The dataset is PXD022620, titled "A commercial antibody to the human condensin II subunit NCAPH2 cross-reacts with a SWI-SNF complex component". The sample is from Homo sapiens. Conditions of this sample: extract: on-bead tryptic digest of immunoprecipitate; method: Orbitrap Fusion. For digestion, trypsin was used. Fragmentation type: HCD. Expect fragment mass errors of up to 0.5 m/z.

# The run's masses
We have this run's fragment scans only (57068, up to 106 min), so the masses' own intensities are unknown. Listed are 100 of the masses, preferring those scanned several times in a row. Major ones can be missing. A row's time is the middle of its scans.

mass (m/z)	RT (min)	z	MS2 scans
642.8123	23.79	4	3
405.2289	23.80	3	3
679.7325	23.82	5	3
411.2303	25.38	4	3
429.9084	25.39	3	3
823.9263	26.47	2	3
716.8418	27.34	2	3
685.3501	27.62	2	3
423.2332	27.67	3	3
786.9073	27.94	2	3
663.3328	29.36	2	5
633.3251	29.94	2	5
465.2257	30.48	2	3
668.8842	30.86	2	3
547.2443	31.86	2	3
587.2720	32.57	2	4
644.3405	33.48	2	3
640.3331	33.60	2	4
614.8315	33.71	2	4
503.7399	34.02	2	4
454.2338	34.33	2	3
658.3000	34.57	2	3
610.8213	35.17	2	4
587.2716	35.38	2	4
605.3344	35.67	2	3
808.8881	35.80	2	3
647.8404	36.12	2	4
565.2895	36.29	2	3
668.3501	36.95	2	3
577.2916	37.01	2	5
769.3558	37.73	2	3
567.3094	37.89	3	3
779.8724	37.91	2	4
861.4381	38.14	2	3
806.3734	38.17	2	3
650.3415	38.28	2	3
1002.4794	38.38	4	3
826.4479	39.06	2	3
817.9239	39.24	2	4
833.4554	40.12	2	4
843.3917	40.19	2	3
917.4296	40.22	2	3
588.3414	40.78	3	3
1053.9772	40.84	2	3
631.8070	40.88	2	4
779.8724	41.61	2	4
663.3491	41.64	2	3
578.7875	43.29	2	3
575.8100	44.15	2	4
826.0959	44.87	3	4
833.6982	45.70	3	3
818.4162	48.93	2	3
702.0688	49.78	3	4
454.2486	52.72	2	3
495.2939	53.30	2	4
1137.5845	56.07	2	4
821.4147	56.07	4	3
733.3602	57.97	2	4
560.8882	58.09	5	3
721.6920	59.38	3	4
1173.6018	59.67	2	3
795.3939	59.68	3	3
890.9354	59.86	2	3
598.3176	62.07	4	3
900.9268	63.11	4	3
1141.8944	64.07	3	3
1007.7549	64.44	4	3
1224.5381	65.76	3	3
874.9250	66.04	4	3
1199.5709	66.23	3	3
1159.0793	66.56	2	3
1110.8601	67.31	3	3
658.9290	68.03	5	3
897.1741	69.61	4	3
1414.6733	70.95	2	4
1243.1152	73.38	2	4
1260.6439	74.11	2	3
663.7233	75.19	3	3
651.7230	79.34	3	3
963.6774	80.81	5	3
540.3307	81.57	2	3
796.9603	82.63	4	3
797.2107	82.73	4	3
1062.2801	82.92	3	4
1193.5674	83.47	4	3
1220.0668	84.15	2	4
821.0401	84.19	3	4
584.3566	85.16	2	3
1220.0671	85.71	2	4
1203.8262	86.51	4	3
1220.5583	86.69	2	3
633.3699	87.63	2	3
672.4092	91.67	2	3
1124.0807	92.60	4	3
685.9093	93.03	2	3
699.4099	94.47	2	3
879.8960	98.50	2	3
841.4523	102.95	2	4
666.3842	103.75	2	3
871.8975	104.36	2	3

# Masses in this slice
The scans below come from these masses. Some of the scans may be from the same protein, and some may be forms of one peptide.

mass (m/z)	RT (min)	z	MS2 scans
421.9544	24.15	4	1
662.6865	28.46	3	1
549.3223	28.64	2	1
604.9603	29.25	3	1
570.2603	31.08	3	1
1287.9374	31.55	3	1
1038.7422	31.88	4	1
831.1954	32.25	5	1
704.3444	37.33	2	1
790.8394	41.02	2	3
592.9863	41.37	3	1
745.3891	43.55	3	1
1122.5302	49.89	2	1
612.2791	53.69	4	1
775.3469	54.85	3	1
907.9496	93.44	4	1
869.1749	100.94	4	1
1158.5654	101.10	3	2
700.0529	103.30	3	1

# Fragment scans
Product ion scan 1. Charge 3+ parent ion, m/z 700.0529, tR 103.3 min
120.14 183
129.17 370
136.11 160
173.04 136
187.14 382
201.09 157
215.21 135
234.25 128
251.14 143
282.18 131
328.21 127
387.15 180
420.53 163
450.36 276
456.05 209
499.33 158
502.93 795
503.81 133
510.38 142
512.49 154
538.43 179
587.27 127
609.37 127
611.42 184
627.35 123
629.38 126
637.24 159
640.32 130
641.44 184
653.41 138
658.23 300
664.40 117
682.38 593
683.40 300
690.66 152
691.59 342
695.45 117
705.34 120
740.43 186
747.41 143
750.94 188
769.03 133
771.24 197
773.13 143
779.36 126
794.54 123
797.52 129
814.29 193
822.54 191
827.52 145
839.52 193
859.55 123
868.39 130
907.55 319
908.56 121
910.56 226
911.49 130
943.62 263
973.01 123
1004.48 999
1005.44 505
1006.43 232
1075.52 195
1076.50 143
Likeliest peptide: LSVLDLVVALAPCADEAAISK
Confidence: good
Protein: RRP12-like protein (RRP12, Q5JTH9)
Peak annotations:
y(1)-H2O: 129.17
a(2): 173.04
b(2): 201.09
y(2): 234.25
b(3)-H2O: 282.18
y(10)++: 502.93
b(10)++: 512.49
y(11)++: 538.43
b(6): 641.44
b(7): 740.43
b(8): 839.52
y(9): 907.55
y(9) iso1: 908.56
b(9): 910.56
b(9) iso1: 911.49
y(10): 1004.48
y(10) iso1: 1005.44
y(11): 1075.52
y(11) iso1: 1076.50

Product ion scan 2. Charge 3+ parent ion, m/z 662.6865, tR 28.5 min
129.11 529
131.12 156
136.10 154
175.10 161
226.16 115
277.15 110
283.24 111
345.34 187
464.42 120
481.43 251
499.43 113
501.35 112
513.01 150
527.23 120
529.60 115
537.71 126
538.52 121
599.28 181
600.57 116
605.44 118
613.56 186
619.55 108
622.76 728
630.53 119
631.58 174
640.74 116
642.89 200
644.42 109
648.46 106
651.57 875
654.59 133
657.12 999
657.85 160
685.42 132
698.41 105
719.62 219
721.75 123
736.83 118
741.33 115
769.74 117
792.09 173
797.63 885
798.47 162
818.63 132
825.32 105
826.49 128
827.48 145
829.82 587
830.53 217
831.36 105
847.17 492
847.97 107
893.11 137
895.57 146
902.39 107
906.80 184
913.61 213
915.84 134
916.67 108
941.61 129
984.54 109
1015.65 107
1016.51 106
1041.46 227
Likeliest peptide: HRGPGLASGQLYSYPARR
Confidence: firm
Protein: Zinc finger protein ubi-d4 (DPF2, Q92785)
Peak annotations:
immonium Y: 136.10
y(1): 175.10
b(2)-NH3: 277.15
b(7)++: 345.34
b(10)++: 481.43
y(4): 499.43
b(11)++: 537.71
b(12)++: 619.55
y(5)-H2O: 644.42
precursor-H2O+++: 657.12
y(13)++: 741.33
y(15)++: 818.63
y(16)++: 847.17
b(17)++: 906.80

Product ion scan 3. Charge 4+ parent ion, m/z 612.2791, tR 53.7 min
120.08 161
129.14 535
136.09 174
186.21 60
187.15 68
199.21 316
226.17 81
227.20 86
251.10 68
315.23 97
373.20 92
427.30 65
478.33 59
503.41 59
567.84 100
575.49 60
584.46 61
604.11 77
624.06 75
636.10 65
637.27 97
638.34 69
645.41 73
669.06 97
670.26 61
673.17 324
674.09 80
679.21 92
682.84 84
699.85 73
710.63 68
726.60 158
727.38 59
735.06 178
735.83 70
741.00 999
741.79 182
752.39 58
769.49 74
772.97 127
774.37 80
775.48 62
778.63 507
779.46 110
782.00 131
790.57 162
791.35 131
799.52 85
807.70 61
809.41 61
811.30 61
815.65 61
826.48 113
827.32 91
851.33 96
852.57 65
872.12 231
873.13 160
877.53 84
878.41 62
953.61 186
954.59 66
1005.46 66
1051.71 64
Likeliest peptide: LLGEQYYKDAMEQCHNYNAR
Confidence: good
Protein: Zinc finger protein ubi-d4 (DPF2, Q92785)
Peak annotations:
immonium Y: 136.09
a(2): 199.21
b(2): 227.20
y(8)++: 503.41
y(9)++: 567.84
y(5): 637.27
y(11)++: 669.06
y(12)++: 726.60
y(18)+++: 741.00
y(6): 774.37
y(19)+++: 778.63
y(13)++: 790.57
y(14)++: 872.12
y(7): 877.53
y(15)++ or b(16)-H2O++: 953.61
y(8): 1005.46

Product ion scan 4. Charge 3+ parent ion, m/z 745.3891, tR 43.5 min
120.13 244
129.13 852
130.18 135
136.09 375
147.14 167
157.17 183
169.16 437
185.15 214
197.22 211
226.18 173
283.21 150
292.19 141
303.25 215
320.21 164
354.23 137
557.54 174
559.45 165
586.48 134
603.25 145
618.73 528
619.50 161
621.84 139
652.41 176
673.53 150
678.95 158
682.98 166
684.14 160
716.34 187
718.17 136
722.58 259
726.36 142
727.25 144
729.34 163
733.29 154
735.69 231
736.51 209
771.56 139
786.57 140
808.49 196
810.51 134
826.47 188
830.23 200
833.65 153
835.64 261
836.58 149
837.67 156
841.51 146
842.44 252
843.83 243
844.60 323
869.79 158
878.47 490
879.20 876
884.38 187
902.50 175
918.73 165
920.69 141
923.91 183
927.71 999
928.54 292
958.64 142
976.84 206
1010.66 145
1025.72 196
Likeliest peptide: LAPVPSPEPQKPAPVS[Phospho]PESVK
Confidence: good
Protein: Chromosome alignment-maintaining phosphoprotein 1 (CHAMP1, Q96JM3)
Peak annotations:
y(1)-H2O: 129.13
y(1): 147.14
a(2): 157.17
b(2): 185.15
y(15)+++: 557.54
y(5): 559.45
y(17)+++: 618.73
y(13)++: 722.58
y(6): 726.36
y(15)++: 835.64
y(16)++: 879.20
b(18)-H3PO4++: 902.50
y(17)++: 927.71
y(18)++ or y(19)-H3PO4++: 976.84
y(19)++: 1025.72

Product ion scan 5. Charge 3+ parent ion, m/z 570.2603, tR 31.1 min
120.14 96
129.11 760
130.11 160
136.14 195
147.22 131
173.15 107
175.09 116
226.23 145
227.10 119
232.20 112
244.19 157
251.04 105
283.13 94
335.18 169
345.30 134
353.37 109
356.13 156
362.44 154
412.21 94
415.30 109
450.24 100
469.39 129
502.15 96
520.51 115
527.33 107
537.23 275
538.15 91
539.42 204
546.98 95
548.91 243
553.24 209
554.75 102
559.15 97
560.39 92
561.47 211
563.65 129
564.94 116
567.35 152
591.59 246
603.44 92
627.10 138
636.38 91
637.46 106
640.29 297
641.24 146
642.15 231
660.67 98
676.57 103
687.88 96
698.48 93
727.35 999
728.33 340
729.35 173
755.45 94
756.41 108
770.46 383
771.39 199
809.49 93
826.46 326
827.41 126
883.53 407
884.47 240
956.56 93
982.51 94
Likeliest peptide: KTGQPEELVSCSDCGR
Confidence: good
Protein: Zinc finger protein ubi-d4 (DPF2, Q92785)
Peak annotations:
y(1): 175.09
y(2): 232.20
y(3): 335.18
b(4): 415.30
y(4): 450.24
y(5): 537.23
y(5) iso1: 538.15
y(6): 640.29
y(6) iso1: 641.24
b(13)++: 687.88
y(7): 727.35
y(7) iso1: 728.33
b(7): 770.46
b(7) iso1: 771.39
y(8): 826.46
y(8) iso1: 827.41
b(8): 883.53
b(8) iso1: 884.47
b(9): 982.51

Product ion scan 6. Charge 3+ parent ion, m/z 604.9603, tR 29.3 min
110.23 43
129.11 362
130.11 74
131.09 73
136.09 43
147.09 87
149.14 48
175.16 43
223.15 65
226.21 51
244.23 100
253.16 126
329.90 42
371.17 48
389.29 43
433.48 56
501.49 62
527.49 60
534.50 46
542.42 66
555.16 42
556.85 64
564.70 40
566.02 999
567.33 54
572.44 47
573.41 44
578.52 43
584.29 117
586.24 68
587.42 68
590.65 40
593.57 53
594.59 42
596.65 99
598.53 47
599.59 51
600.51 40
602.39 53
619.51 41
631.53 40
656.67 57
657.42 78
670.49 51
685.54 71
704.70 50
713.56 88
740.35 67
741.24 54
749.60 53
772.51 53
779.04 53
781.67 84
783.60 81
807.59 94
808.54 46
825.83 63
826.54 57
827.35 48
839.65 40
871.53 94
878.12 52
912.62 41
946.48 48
Likeliest peptide: AGAGMITQHSSN[Deamidated]ASPINR
Confidence: fair
Could also be: AGAGMITQHSSNASPIN[Deamidated]R, speculative
Protein: SAFB-like transcription modulator (SLTM, Q9NWH9)
Peak annotations under the best match:
immonium H: 110.23
b(2): 129.11
y(1): 175.16
y(10)++: 542.42
b(7)-H2O: 584.29
y(5): 586.24
b(7): 602.39
y(6): 657.42
y(13)++: 713.56
y(7): 772.51
y(14)++: 779.04
y(15)++: 807.59
y(17)++: 871.53
y(9): 946.48

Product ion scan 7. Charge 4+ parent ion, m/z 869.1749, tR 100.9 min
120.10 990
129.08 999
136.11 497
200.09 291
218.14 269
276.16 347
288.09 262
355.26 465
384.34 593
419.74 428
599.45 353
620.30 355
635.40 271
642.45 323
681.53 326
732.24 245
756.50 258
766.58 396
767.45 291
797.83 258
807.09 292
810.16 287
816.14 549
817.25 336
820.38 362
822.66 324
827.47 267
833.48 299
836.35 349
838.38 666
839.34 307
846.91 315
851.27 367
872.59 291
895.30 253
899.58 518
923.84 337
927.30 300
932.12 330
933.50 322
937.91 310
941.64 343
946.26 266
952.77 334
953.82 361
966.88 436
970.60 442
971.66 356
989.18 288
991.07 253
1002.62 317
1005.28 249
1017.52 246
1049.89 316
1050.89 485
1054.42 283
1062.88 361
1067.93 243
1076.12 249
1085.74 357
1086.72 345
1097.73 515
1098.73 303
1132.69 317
Likeliest peptide: FQSSAVM[+15.9949]ALQEASEAYLVGLFEDTNLCAIHAK as its M+1 isotope
Confidence: good
Protein: Histone H3.2 (H3C15, Q71DI3)
Peak annotations:
immonium F: 120.10
immonium Y: 136.11
y(2)-H2O: 200.09
y(2): 218.14
b(2): 276.16
y(3): 355.26
b(6): 620.30
y(6): 642.45
y(12)++: 681.53
y(20)+++: 732.24
y(14)++: 766.58
y(15)++: 816.14
b(8)-H2O: 820.38
b(8): 838.38
b(8) iso1: 839.34
y(16)++: 872.59
b(9)-H2O: 933.50
y(9): 970.60
b(19)-H2O++: 991.07
y(19)++: 1054.42
y(20)++: 1097.73

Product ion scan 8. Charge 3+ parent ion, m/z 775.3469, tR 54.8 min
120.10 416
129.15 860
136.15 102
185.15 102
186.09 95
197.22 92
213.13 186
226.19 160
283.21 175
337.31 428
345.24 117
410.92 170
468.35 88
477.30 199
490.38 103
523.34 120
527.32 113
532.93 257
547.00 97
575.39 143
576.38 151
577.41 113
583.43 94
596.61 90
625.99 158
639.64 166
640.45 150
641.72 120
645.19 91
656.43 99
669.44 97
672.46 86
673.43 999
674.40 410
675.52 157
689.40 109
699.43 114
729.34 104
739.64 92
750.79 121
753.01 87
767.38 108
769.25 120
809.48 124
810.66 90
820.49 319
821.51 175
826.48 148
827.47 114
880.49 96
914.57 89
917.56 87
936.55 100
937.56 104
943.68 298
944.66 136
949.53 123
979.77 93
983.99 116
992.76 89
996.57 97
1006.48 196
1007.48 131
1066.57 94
Likeliest peptide: GAPDPRVDDDS[Phospho]LGEFPVTNSR
Confidence: fair
Protein: Zinc finger protein ubi-d4 (DPF2, Q92785), if the peptide is right
Peak annotations:
immonium F: 120.10
b(2): 129.15
b(3): 226.19
y(6)++: 337.31
y(7)++: 410.92
y(4): 477.30
y(5): 576.38
b(13)-H3PO4++: 639.64
y(6)-NH3: 656.43
y(6): 673.43
y(6) iso1: 674.40
b(14)++: 753.01
y(14)-H3PO4++: 767.38
y(7): 820.49
y(7) iso1: 821.51
y(8): 949.53
y(17)++: 992.76
y(9): 1006.48
y(9) iso1: 1007.48
b(20)-H2O++: 1066.57

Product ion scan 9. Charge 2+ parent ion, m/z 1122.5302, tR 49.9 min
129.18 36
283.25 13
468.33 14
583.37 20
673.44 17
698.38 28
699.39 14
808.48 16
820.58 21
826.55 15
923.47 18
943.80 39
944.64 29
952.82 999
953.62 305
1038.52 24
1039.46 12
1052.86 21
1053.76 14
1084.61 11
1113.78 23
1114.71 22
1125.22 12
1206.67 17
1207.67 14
Likeliest peptide: GAPDPRVDDDSLGEFPVTNSR
Confidence: good
Protein: Zinc finger protein ubi-d4 (DPF2, Q92785)
Peak annotations:
b(2): 129.18
y(6): 673.44
b(8): 808.48
y(7): 820.58
b(9): 923.47
y(17)++: 952.82
b(10): 1038.52
b(10) iso1: 1039.46
precursor-H2O++: 1113.78

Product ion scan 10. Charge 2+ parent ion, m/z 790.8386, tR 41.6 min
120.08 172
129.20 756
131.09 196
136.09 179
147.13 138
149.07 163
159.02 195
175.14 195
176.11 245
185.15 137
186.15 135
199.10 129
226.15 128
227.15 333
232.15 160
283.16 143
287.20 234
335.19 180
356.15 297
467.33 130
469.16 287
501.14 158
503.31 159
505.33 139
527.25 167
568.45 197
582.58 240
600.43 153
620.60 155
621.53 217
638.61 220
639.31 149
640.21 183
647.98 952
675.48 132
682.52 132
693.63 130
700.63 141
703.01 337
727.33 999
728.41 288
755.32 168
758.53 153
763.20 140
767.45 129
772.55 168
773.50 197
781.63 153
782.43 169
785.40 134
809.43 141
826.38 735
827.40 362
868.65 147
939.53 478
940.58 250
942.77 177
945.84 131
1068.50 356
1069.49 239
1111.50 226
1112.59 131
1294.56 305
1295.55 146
Against scan 5, the neutral mass is about 128.10 Da lighter. Recurring here: that scan's y(1), y(2), y(3), y(6), y(7) and y(8). Shifted by that mass: scan 5's b(4) to 287.20 (b(3) here), b(8) to 755.32 (b(7) here).
Likeliest peptide: TGQPEELVSCSDCGR
Confidence: good
Protein: Zinc finger protein ubi-d4 (DPF2, Q92785)
Peak annotations:
a(2): 131.09
b(2): 159.02
y(1): 175.14
y(2): 232.15
b(3): 287.20
y(3): 335.19
a(4): 356.15
y(6): 640.21
y(12)++: 647.98
y(13)-H2O++: 703.01
y(7): 727.33
y(7) iso1: 728.41
b(7): 755.32
y(8): 826.38
y(8) iso1: 827.40
y(9): 939.53
y(9) iso1: 940.58
y(10): 1068.50
y(10) iso1: 1069.49
y(12): 1294.56
y(12) iso1: 1295.55

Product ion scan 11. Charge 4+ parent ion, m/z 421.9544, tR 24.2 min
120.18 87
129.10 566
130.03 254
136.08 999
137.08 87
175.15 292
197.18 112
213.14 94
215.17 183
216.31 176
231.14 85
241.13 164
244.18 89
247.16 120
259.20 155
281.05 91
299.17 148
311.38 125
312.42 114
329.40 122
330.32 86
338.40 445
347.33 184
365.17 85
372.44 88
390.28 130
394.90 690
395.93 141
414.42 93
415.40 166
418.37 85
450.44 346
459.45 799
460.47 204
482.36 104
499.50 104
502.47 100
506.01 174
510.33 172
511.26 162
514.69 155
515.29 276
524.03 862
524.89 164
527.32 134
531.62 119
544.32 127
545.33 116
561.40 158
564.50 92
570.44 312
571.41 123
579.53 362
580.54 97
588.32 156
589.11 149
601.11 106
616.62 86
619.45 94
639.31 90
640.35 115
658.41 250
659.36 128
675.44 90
Likeliest peptide: KSMYEEEINETRR
Confidence: firm
Protein: Lamin-B1 (LMNB1, P20700)
Peak annotations:
immonium Y: 136.08
y(1): 175.15
y(5)++: 338.40
b(3): 347.33
y(6)++: 394.90
y(7)++: 459.45
b(8)++: 506.01
b(4): 510.33
y(8)++: 524.03
y(4)-NH3: 544.32
y(4): 561.40
y(9)++: 588.32
b(5): 639.31
y(5)-NH3: 658.41
y(5)-NH3 iso1: 659.36
y(5): 675.44

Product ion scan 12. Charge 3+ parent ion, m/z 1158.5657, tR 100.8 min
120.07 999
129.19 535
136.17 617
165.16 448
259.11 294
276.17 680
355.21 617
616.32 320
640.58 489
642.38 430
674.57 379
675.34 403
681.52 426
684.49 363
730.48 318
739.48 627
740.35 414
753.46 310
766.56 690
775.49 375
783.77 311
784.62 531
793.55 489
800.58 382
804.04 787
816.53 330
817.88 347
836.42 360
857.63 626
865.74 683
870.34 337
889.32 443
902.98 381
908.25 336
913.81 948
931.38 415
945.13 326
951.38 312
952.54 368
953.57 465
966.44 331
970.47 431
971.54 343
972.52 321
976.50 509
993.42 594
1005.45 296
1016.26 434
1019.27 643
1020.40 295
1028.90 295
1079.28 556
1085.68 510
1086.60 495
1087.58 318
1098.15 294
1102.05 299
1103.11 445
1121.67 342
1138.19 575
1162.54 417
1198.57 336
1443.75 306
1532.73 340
Likeliest peptide: FQSSAVM[+15.9949]ALQEASEAYLVGLFEDTN[+0.9840]LCAIHAK
Confidence: fair
Protein: Histone H3.2 (H3C15, Q71DI3), if the peptide is right
Peak annotations:
immonium F: 120.07
y(1)-H2O: 129.19
immonium Y: 136.17
b(2)-NH3: 259.11
b(2): 276.17
y(3): 355.21
y(6): 642.38
b(16)++: 865.74
y(8): 870.34
b(9): 951.38
y(26)+++: 952.54
y(20)++: 1098.15
y(14): 1532.73

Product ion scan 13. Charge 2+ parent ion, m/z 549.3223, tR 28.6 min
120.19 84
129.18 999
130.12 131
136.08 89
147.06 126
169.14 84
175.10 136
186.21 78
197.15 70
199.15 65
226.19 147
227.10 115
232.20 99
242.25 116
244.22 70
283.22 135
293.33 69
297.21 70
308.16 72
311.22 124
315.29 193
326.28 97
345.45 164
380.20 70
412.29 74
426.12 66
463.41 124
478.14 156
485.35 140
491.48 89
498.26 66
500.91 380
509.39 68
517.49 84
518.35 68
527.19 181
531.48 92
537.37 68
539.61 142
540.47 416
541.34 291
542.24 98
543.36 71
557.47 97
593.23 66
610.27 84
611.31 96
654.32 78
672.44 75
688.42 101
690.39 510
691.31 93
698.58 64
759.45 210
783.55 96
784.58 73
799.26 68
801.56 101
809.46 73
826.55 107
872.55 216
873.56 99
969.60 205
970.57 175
Likeliest peptide: KPALFPEPAK
Confidence: firm
Protein: Chromosome alignment-maintaining phosphoprotein 1 (CHAMP1, Q96JM3)
Peak annotations:
immonium F: 120.19
y(1)-H2O: 129.18
y(1): 147.06
b(2): 226.19
y(3): 315.29
y(9)++: 485.35
precursor-H2O++: 540.47
y(5): 541.34
y(5) iso1: 542.24
b(5): 557.47
b(6): 654.32
y(6): 688.42
b(7): 783.55
y(7): 801.56
y(8): 872.55
y(8) iso1: 873.56
y(9): 969.60

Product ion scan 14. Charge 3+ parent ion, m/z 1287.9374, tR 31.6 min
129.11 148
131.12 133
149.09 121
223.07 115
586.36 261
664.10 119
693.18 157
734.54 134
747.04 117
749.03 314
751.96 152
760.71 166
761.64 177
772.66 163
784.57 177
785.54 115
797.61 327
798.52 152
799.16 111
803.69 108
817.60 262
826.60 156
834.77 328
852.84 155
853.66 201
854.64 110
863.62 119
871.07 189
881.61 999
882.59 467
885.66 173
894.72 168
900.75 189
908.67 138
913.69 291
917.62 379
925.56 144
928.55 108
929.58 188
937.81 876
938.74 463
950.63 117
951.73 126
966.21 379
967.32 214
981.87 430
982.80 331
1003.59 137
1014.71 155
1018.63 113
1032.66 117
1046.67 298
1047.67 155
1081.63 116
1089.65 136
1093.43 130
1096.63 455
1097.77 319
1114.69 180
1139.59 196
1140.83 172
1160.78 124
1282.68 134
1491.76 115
Likeliest peptide: NRPGLSYHYAHSHLAEEEGEDKEDSQPPTPVSQR as its M+1 isotope
Confidence: good
Protein: Zinc finger protein ubi-d4 (DPF2, Q92785)
Peak annotations:
y(5): 586.36
y(7): 784.57
y(7) iso1: 785.54
b(14)++: 817.60
y(8): 881.61
y(8) iso1: 882.59
y(16)++: 885.66
b(16)++: 917.62
b(8): 925.56
b(25)+++: 951.73
b(17)++: 981.87
y(18)++: 1014.71
b(18)++: 1046.67
y(10): 1096.63
y(10) iso1: 1097.77
y(20)++: 1114.69
b(20)++: 1139.59

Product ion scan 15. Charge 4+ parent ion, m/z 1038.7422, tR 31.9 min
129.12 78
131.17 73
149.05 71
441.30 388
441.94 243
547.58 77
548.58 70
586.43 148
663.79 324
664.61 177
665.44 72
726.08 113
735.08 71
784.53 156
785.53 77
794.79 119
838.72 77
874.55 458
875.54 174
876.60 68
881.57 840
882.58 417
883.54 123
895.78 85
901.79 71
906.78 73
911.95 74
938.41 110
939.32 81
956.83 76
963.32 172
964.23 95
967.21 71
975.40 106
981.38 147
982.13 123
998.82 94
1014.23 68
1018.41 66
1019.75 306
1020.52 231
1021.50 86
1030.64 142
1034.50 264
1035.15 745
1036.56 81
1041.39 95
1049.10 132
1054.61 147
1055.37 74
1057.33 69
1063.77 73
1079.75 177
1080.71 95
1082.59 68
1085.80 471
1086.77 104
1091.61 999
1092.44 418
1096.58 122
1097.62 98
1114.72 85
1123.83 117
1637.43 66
Likeliest peptide: YKNRPGLSYHYAHSHLAEEEGEDKEDSQPPTPVSQR
Confidence: good
Protein: Zinc finger protein ubi-d4 (DPF2, Q92785)
Peak annotations:
y(8)++: 441.30
y(5): 586.43
b(12)++: 726.08
y(13)++: 735.08
y(7): 784.53
y(7) iso1: 785.53
b(13)++: 794.79
y(8): 881.57
y(8) iso1: 882.58
b(23)+++ or y(24)-H2O+++: 895.78
y(24)+++: 901.79
b(15)++: 906.78
b(24)+++: 938.41
b(16)++: 963.32
b(25)+++: 981.38
b(17)++: 998.82
b(26)+++: 1019.75
precursor-H2O++++: 1034.50
b(28)+++: 1091.61
y(10): 1096.58
y(10) iso1: 1097.62
y(20)++: 1114.72
b(29)+++: 1123.83

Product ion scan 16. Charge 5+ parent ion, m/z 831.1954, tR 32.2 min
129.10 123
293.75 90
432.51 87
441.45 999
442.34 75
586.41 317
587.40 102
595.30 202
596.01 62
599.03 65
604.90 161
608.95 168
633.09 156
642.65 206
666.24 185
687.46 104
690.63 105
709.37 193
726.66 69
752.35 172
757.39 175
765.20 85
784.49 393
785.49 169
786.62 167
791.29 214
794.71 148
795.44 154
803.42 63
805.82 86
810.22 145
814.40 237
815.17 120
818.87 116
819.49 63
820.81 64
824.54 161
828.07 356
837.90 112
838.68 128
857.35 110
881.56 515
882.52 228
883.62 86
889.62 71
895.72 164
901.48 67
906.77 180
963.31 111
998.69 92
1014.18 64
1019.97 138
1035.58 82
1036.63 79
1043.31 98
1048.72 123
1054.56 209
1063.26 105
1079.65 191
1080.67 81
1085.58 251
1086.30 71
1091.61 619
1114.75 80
Same neutral mass as scan 15, at another charge and at about the same time. Shared peaks include that scan's b(17)++, b(28)+++, y(5), y(7), y(8), y(8)++, y(20)++ and y(24)+++.
Likeliest peptide: YKNRPGLSYHYAHSHLAEEEGEDKEDSQPPTPVSQR
Confidence: firm
Protein: Zinc finger protein ubi-d4 (DPF2, Q92785)
Peak annotations:
y(5)++: 293.75
y(8)++: 441.45
y(5): 586.41
y(5) iso1: 587.40
b(10)++: 608.95
y(6): 687.46
b(11)++: 690.63
b(18)+++: 709.37
b(19)+++: 752.35
y(7): 784.49
y(7) iso1: 785.49
b(13)++: 794.71
b(20)+++: 795.44
b(21)+++: 814.40
b(14)++: 837.90
b(22)+++ or y(15)++: 857.35
y(8): 881.56
y(8) iso1: 882.52
b(23)+++ or y(24)-H2O+++: 895.72
y(24)+++: 901.48
b(15)++: 906.77
b(16)++: 963.31
b(17)++: 998.69
b(27)+++: 1048.72
b(18)++: 1063.26
b(28)+++: 1091.61
y(20)++: 1114.75

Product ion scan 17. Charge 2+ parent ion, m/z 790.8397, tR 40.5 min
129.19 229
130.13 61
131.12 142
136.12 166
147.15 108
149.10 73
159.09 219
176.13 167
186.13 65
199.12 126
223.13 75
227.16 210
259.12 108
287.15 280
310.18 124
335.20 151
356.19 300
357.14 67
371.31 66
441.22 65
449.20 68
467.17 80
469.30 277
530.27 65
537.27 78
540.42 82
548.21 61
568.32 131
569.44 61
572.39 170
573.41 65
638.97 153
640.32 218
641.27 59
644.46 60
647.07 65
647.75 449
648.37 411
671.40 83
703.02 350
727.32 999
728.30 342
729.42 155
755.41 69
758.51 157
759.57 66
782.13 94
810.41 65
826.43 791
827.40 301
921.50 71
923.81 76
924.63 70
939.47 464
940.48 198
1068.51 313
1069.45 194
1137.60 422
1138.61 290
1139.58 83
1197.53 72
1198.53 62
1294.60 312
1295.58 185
Same precursor as scan 10. Recurring here: that scan's y(3), y(6), y(7), y(8), y(9), y(10), y(12) and y(12)++.
Likeliest peptide: TGQPEELVSCSDCGR
Confidence: good
Protein: Zinc finger protein ubi-d4 (DPF2, Q92785)
Peak annotations:
a(2): 131.12
b(2): 159.09
a(3): 259.12
b(3): 287.15
y(3): 335.20
a(4): 356.19
y(5): 537.27
y(12)-H2O++: 638.97
y(6): 640.32
y(6) iso1: 641.27
y(12)++: 647.75
y(13)-H2O++: 703.02
y(7): 727.32
y(7) iso1: 728.30
b(7): 755.41
precursor-H2O++: 782.13
y(8): 826.43
y(8) iso1: 827.40
y(9)-H2O: 921.50
y(9): 939.47
y(9) iso1: 940.48
y(10): 1068.51
y(10) iso1: 1069.45
y(11): 1197.53
y(11) iso1: 1198.53
y(12): 1294.60
y(12) iso1: 1295.58

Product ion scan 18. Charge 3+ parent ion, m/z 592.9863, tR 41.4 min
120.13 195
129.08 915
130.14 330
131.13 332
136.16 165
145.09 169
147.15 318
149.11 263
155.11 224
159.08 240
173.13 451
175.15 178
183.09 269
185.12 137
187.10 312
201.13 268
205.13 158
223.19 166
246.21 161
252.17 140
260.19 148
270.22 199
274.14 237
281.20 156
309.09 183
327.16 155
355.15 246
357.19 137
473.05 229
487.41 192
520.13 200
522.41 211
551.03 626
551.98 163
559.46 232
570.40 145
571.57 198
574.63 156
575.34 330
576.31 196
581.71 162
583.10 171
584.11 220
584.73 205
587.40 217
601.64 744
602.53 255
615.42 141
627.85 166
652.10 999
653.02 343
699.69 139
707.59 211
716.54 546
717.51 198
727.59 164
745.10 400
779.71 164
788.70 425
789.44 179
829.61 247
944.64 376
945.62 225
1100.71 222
Likeliest peptide: EASGETTGVDITKIQVK as its M+1 isotope
Confidence: firm
Protein: Zinc finger CCCH domain-containing protein 11A (ZC3H11A, O75152)
Peak annotations:
y(1)-H2O: 129.08
y(1): 147.15
a(2): 173.13
b(2)-H2O: 183.09
b(2): 201.13
y(2): 246.21
a(3): 260.19
b(3)-H2O: 270.22
b(4)-H2O: 327.16
y(8)++: 473.05
y(4): 487.41
y(9)++: 522.41
y(10)++: 551.03
b(6): 575.34
y(11)++: 601.64
y(5): 615.42
y(12)++: 652.10
y(13)-H2O++: 707.59
y(6): 716.54
y(6) iso1: 717.51
y(14)++: 745.10
y(15)++: 788.70
y(7): 829.61
y(8): 944.64
y(8) iso1: 945.62
y(10): 1100.71

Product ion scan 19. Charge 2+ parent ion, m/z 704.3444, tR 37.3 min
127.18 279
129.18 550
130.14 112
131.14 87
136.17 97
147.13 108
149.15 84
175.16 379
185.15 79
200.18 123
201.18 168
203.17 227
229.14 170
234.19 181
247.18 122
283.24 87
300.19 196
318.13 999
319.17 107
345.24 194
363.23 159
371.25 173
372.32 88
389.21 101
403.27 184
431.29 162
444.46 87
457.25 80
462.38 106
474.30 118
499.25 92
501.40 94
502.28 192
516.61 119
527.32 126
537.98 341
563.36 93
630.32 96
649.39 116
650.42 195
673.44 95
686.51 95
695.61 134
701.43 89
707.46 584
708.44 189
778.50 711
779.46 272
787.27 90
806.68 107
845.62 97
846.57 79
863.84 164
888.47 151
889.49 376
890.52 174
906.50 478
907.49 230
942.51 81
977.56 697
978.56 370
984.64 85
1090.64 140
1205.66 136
Likeliest peptide: AMDLAQAGSTVESK
Confidence: firm
Protein: RRP12-like protein (RRP12, Q5JTH9)
Peak annotations:
y(1)-H2O: 129.18
y(1): 147.13
a(2): 175.16
b(2)-H2O: 185.15
b(2): 203.17
y(2): 234.19
b(3)-H2O: 300.19
b(3): 318.13
y(3)-H2O or y(7)-H2O++: 345.24
y(3): 363.23
a(4): 403.27
b(4): 431.29
y(4): 462.38
a(5): 474.30
b(5): 502.28
y(5): 563.36
b(6): 630.32
y(6): 650.42
a(7): 673.44
precursor-H2O++: 695.61
b(7): 701.43
y(7): 707.46
y(7) iso1: 708.44
y(8): 778.50
y(8) iso1: 779.46
y(9)-H2O: 888.47
y(9)-NH3: 889.49
y(9)-NH3 iso1: 890.52
y(9): 906.50
y(9) iso1: 907.49
y(10): 977.56
y(10) iso1: 978.56
y(11): 1090.64
y(12): 1205.66

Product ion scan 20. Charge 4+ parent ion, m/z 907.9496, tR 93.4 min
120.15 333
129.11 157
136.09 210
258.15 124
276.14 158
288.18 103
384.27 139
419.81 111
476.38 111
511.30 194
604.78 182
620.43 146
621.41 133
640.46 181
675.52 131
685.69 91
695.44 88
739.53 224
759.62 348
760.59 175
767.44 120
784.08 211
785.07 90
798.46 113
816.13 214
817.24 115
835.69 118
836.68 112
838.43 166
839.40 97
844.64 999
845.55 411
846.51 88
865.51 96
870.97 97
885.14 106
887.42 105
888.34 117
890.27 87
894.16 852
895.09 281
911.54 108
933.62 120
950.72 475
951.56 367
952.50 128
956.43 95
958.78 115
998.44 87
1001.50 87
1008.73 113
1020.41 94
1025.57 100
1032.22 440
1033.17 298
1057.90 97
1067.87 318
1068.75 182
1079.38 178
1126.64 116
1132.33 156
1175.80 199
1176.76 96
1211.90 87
Likeliest peptide: FQSSAVM[+15.9949]ALQEASEAYLVGLFEDTNLCAIHAKR
Confidence: good
Protein: Histone H3.2 (H3C15, Q71DI3)
Peak annotations:
immonium F: 120.15
immonium Y: 136.09
b(2)-H2O: 258.15
b(2): 276.14
y(4): 511.30
b(6): 620.43
y(6): 695.44
y(13)++: 759.62
b(7): 767.44
y(21)+++ or b(15)++: 784.08
y(7): 798.46
y(14)++: 816.13
b(8): 838.43
b(8) iso1: 839.40
y(15)++: 844.64
b(16)++: 865.51
y(16)-H2O++: 885.14
y(16)++: 894.16
y(8): 911.54
y(17)++: 950.72
y(9): 1025.57
y(18)++: 1032.22
y(19)++: 1067.87
y(10): 1126.64
y(20)++: 1132.33
y(21)++: 1175.80

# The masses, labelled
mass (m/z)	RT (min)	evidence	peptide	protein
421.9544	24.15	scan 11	KSMYEEEINETRR	LMNB1
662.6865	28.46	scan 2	HRGPGLASGQLYSYPARR	DPF2
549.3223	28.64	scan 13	KPALFPEPAK	CHAMP1
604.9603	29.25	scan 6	AGAGMITQHSSN[Deamidated]ASPINR (site uncertain)	SLTM
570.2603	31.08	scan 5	KTGQPEELVSCSDCGR	DPF2
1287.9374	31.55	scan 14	NRPGLSYHYAHSHLAEEEGEDKEDSQPPTPVSQR as its M+1 isotope	DPF2
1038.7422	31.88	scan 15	YKNRPGLSYHYAHSHLAEEEGEDKEDSQPPTPVSQR	DPF2
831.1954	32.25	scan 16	YKNRPGLSYHYAHSHLAEEEGEDKEDSQPPTPVSQR	DPF2
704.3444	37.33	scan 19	AMDLAQAGSTVESK	RRP12
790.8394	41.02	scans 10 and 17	TGQPEELVSCSDCGR	DPF2
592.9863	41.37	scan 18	EASGETTGVDITKIQVK as its M+1 isotope	ZC3H11A
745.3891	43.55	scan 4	LAPVPSPEPQKPAPVS[Phospho]PESVK	CHAMP1
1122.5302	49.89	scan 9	GAPDPRVDDDSLGEFPVTNSR	DPF2
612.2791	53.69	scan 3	LLGEQYYKDAMEQCHNYNAR	DPF2
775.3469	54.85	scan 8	GAPDPRVDDDS[Phospho]LGEFPVTNSR (uncertain)	DPF2, if the peptide is right
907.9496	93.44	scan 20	FQSSAVM[+15.9949]ALQEASEAYLVGLFEDTNLCAIHAKR	H3C15
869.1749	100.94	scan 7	FQSSAVM[+15.9949]ALQEASEAYLVGLFEDTNLCAIHAK as its M+1 isotope	H3C15
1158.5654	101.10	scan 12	FQSSAVM[+15.9949]ALQEASEAYLVGLFEDTN[+0.9840]LCAIHAK (uncertain)	H3C15, if the peptide is right
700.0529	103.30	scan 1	LSVLDLVVALAPCADEAAISK	RRP12

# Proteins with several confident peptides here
- Scans 1 and 19: 2 peptides of RRP12-like protein (RRP12, Q5JTH9). These scans cover residues 600-613 and 751-771 of its 1297 residues.
- Scans 2, 3, 5, 9, 10, 14, 15, 16 and 17: 7 peptides of Zinc finger protein ubi-d4 (DPF2, Q92785). These scans cover residues 11-30, 61-78, 132-152, 218-253 and 285-300 of its 391 residues. Scan 8 may belong here too.
- Scans 4 and 13: 2 peptides of Chromosome alignment-maintaining phosphoprotein 1 (CHAMP1, Q96JM3). These scans cover residues 199-219 and 527-536 of its 812 residues.
- Scans 7 and 20: 2 peptides of Histone H3.2 (H3C15, Q71DI3). These scans cover residues 85-117 of its 136 residues. Scan 12 may belong here too.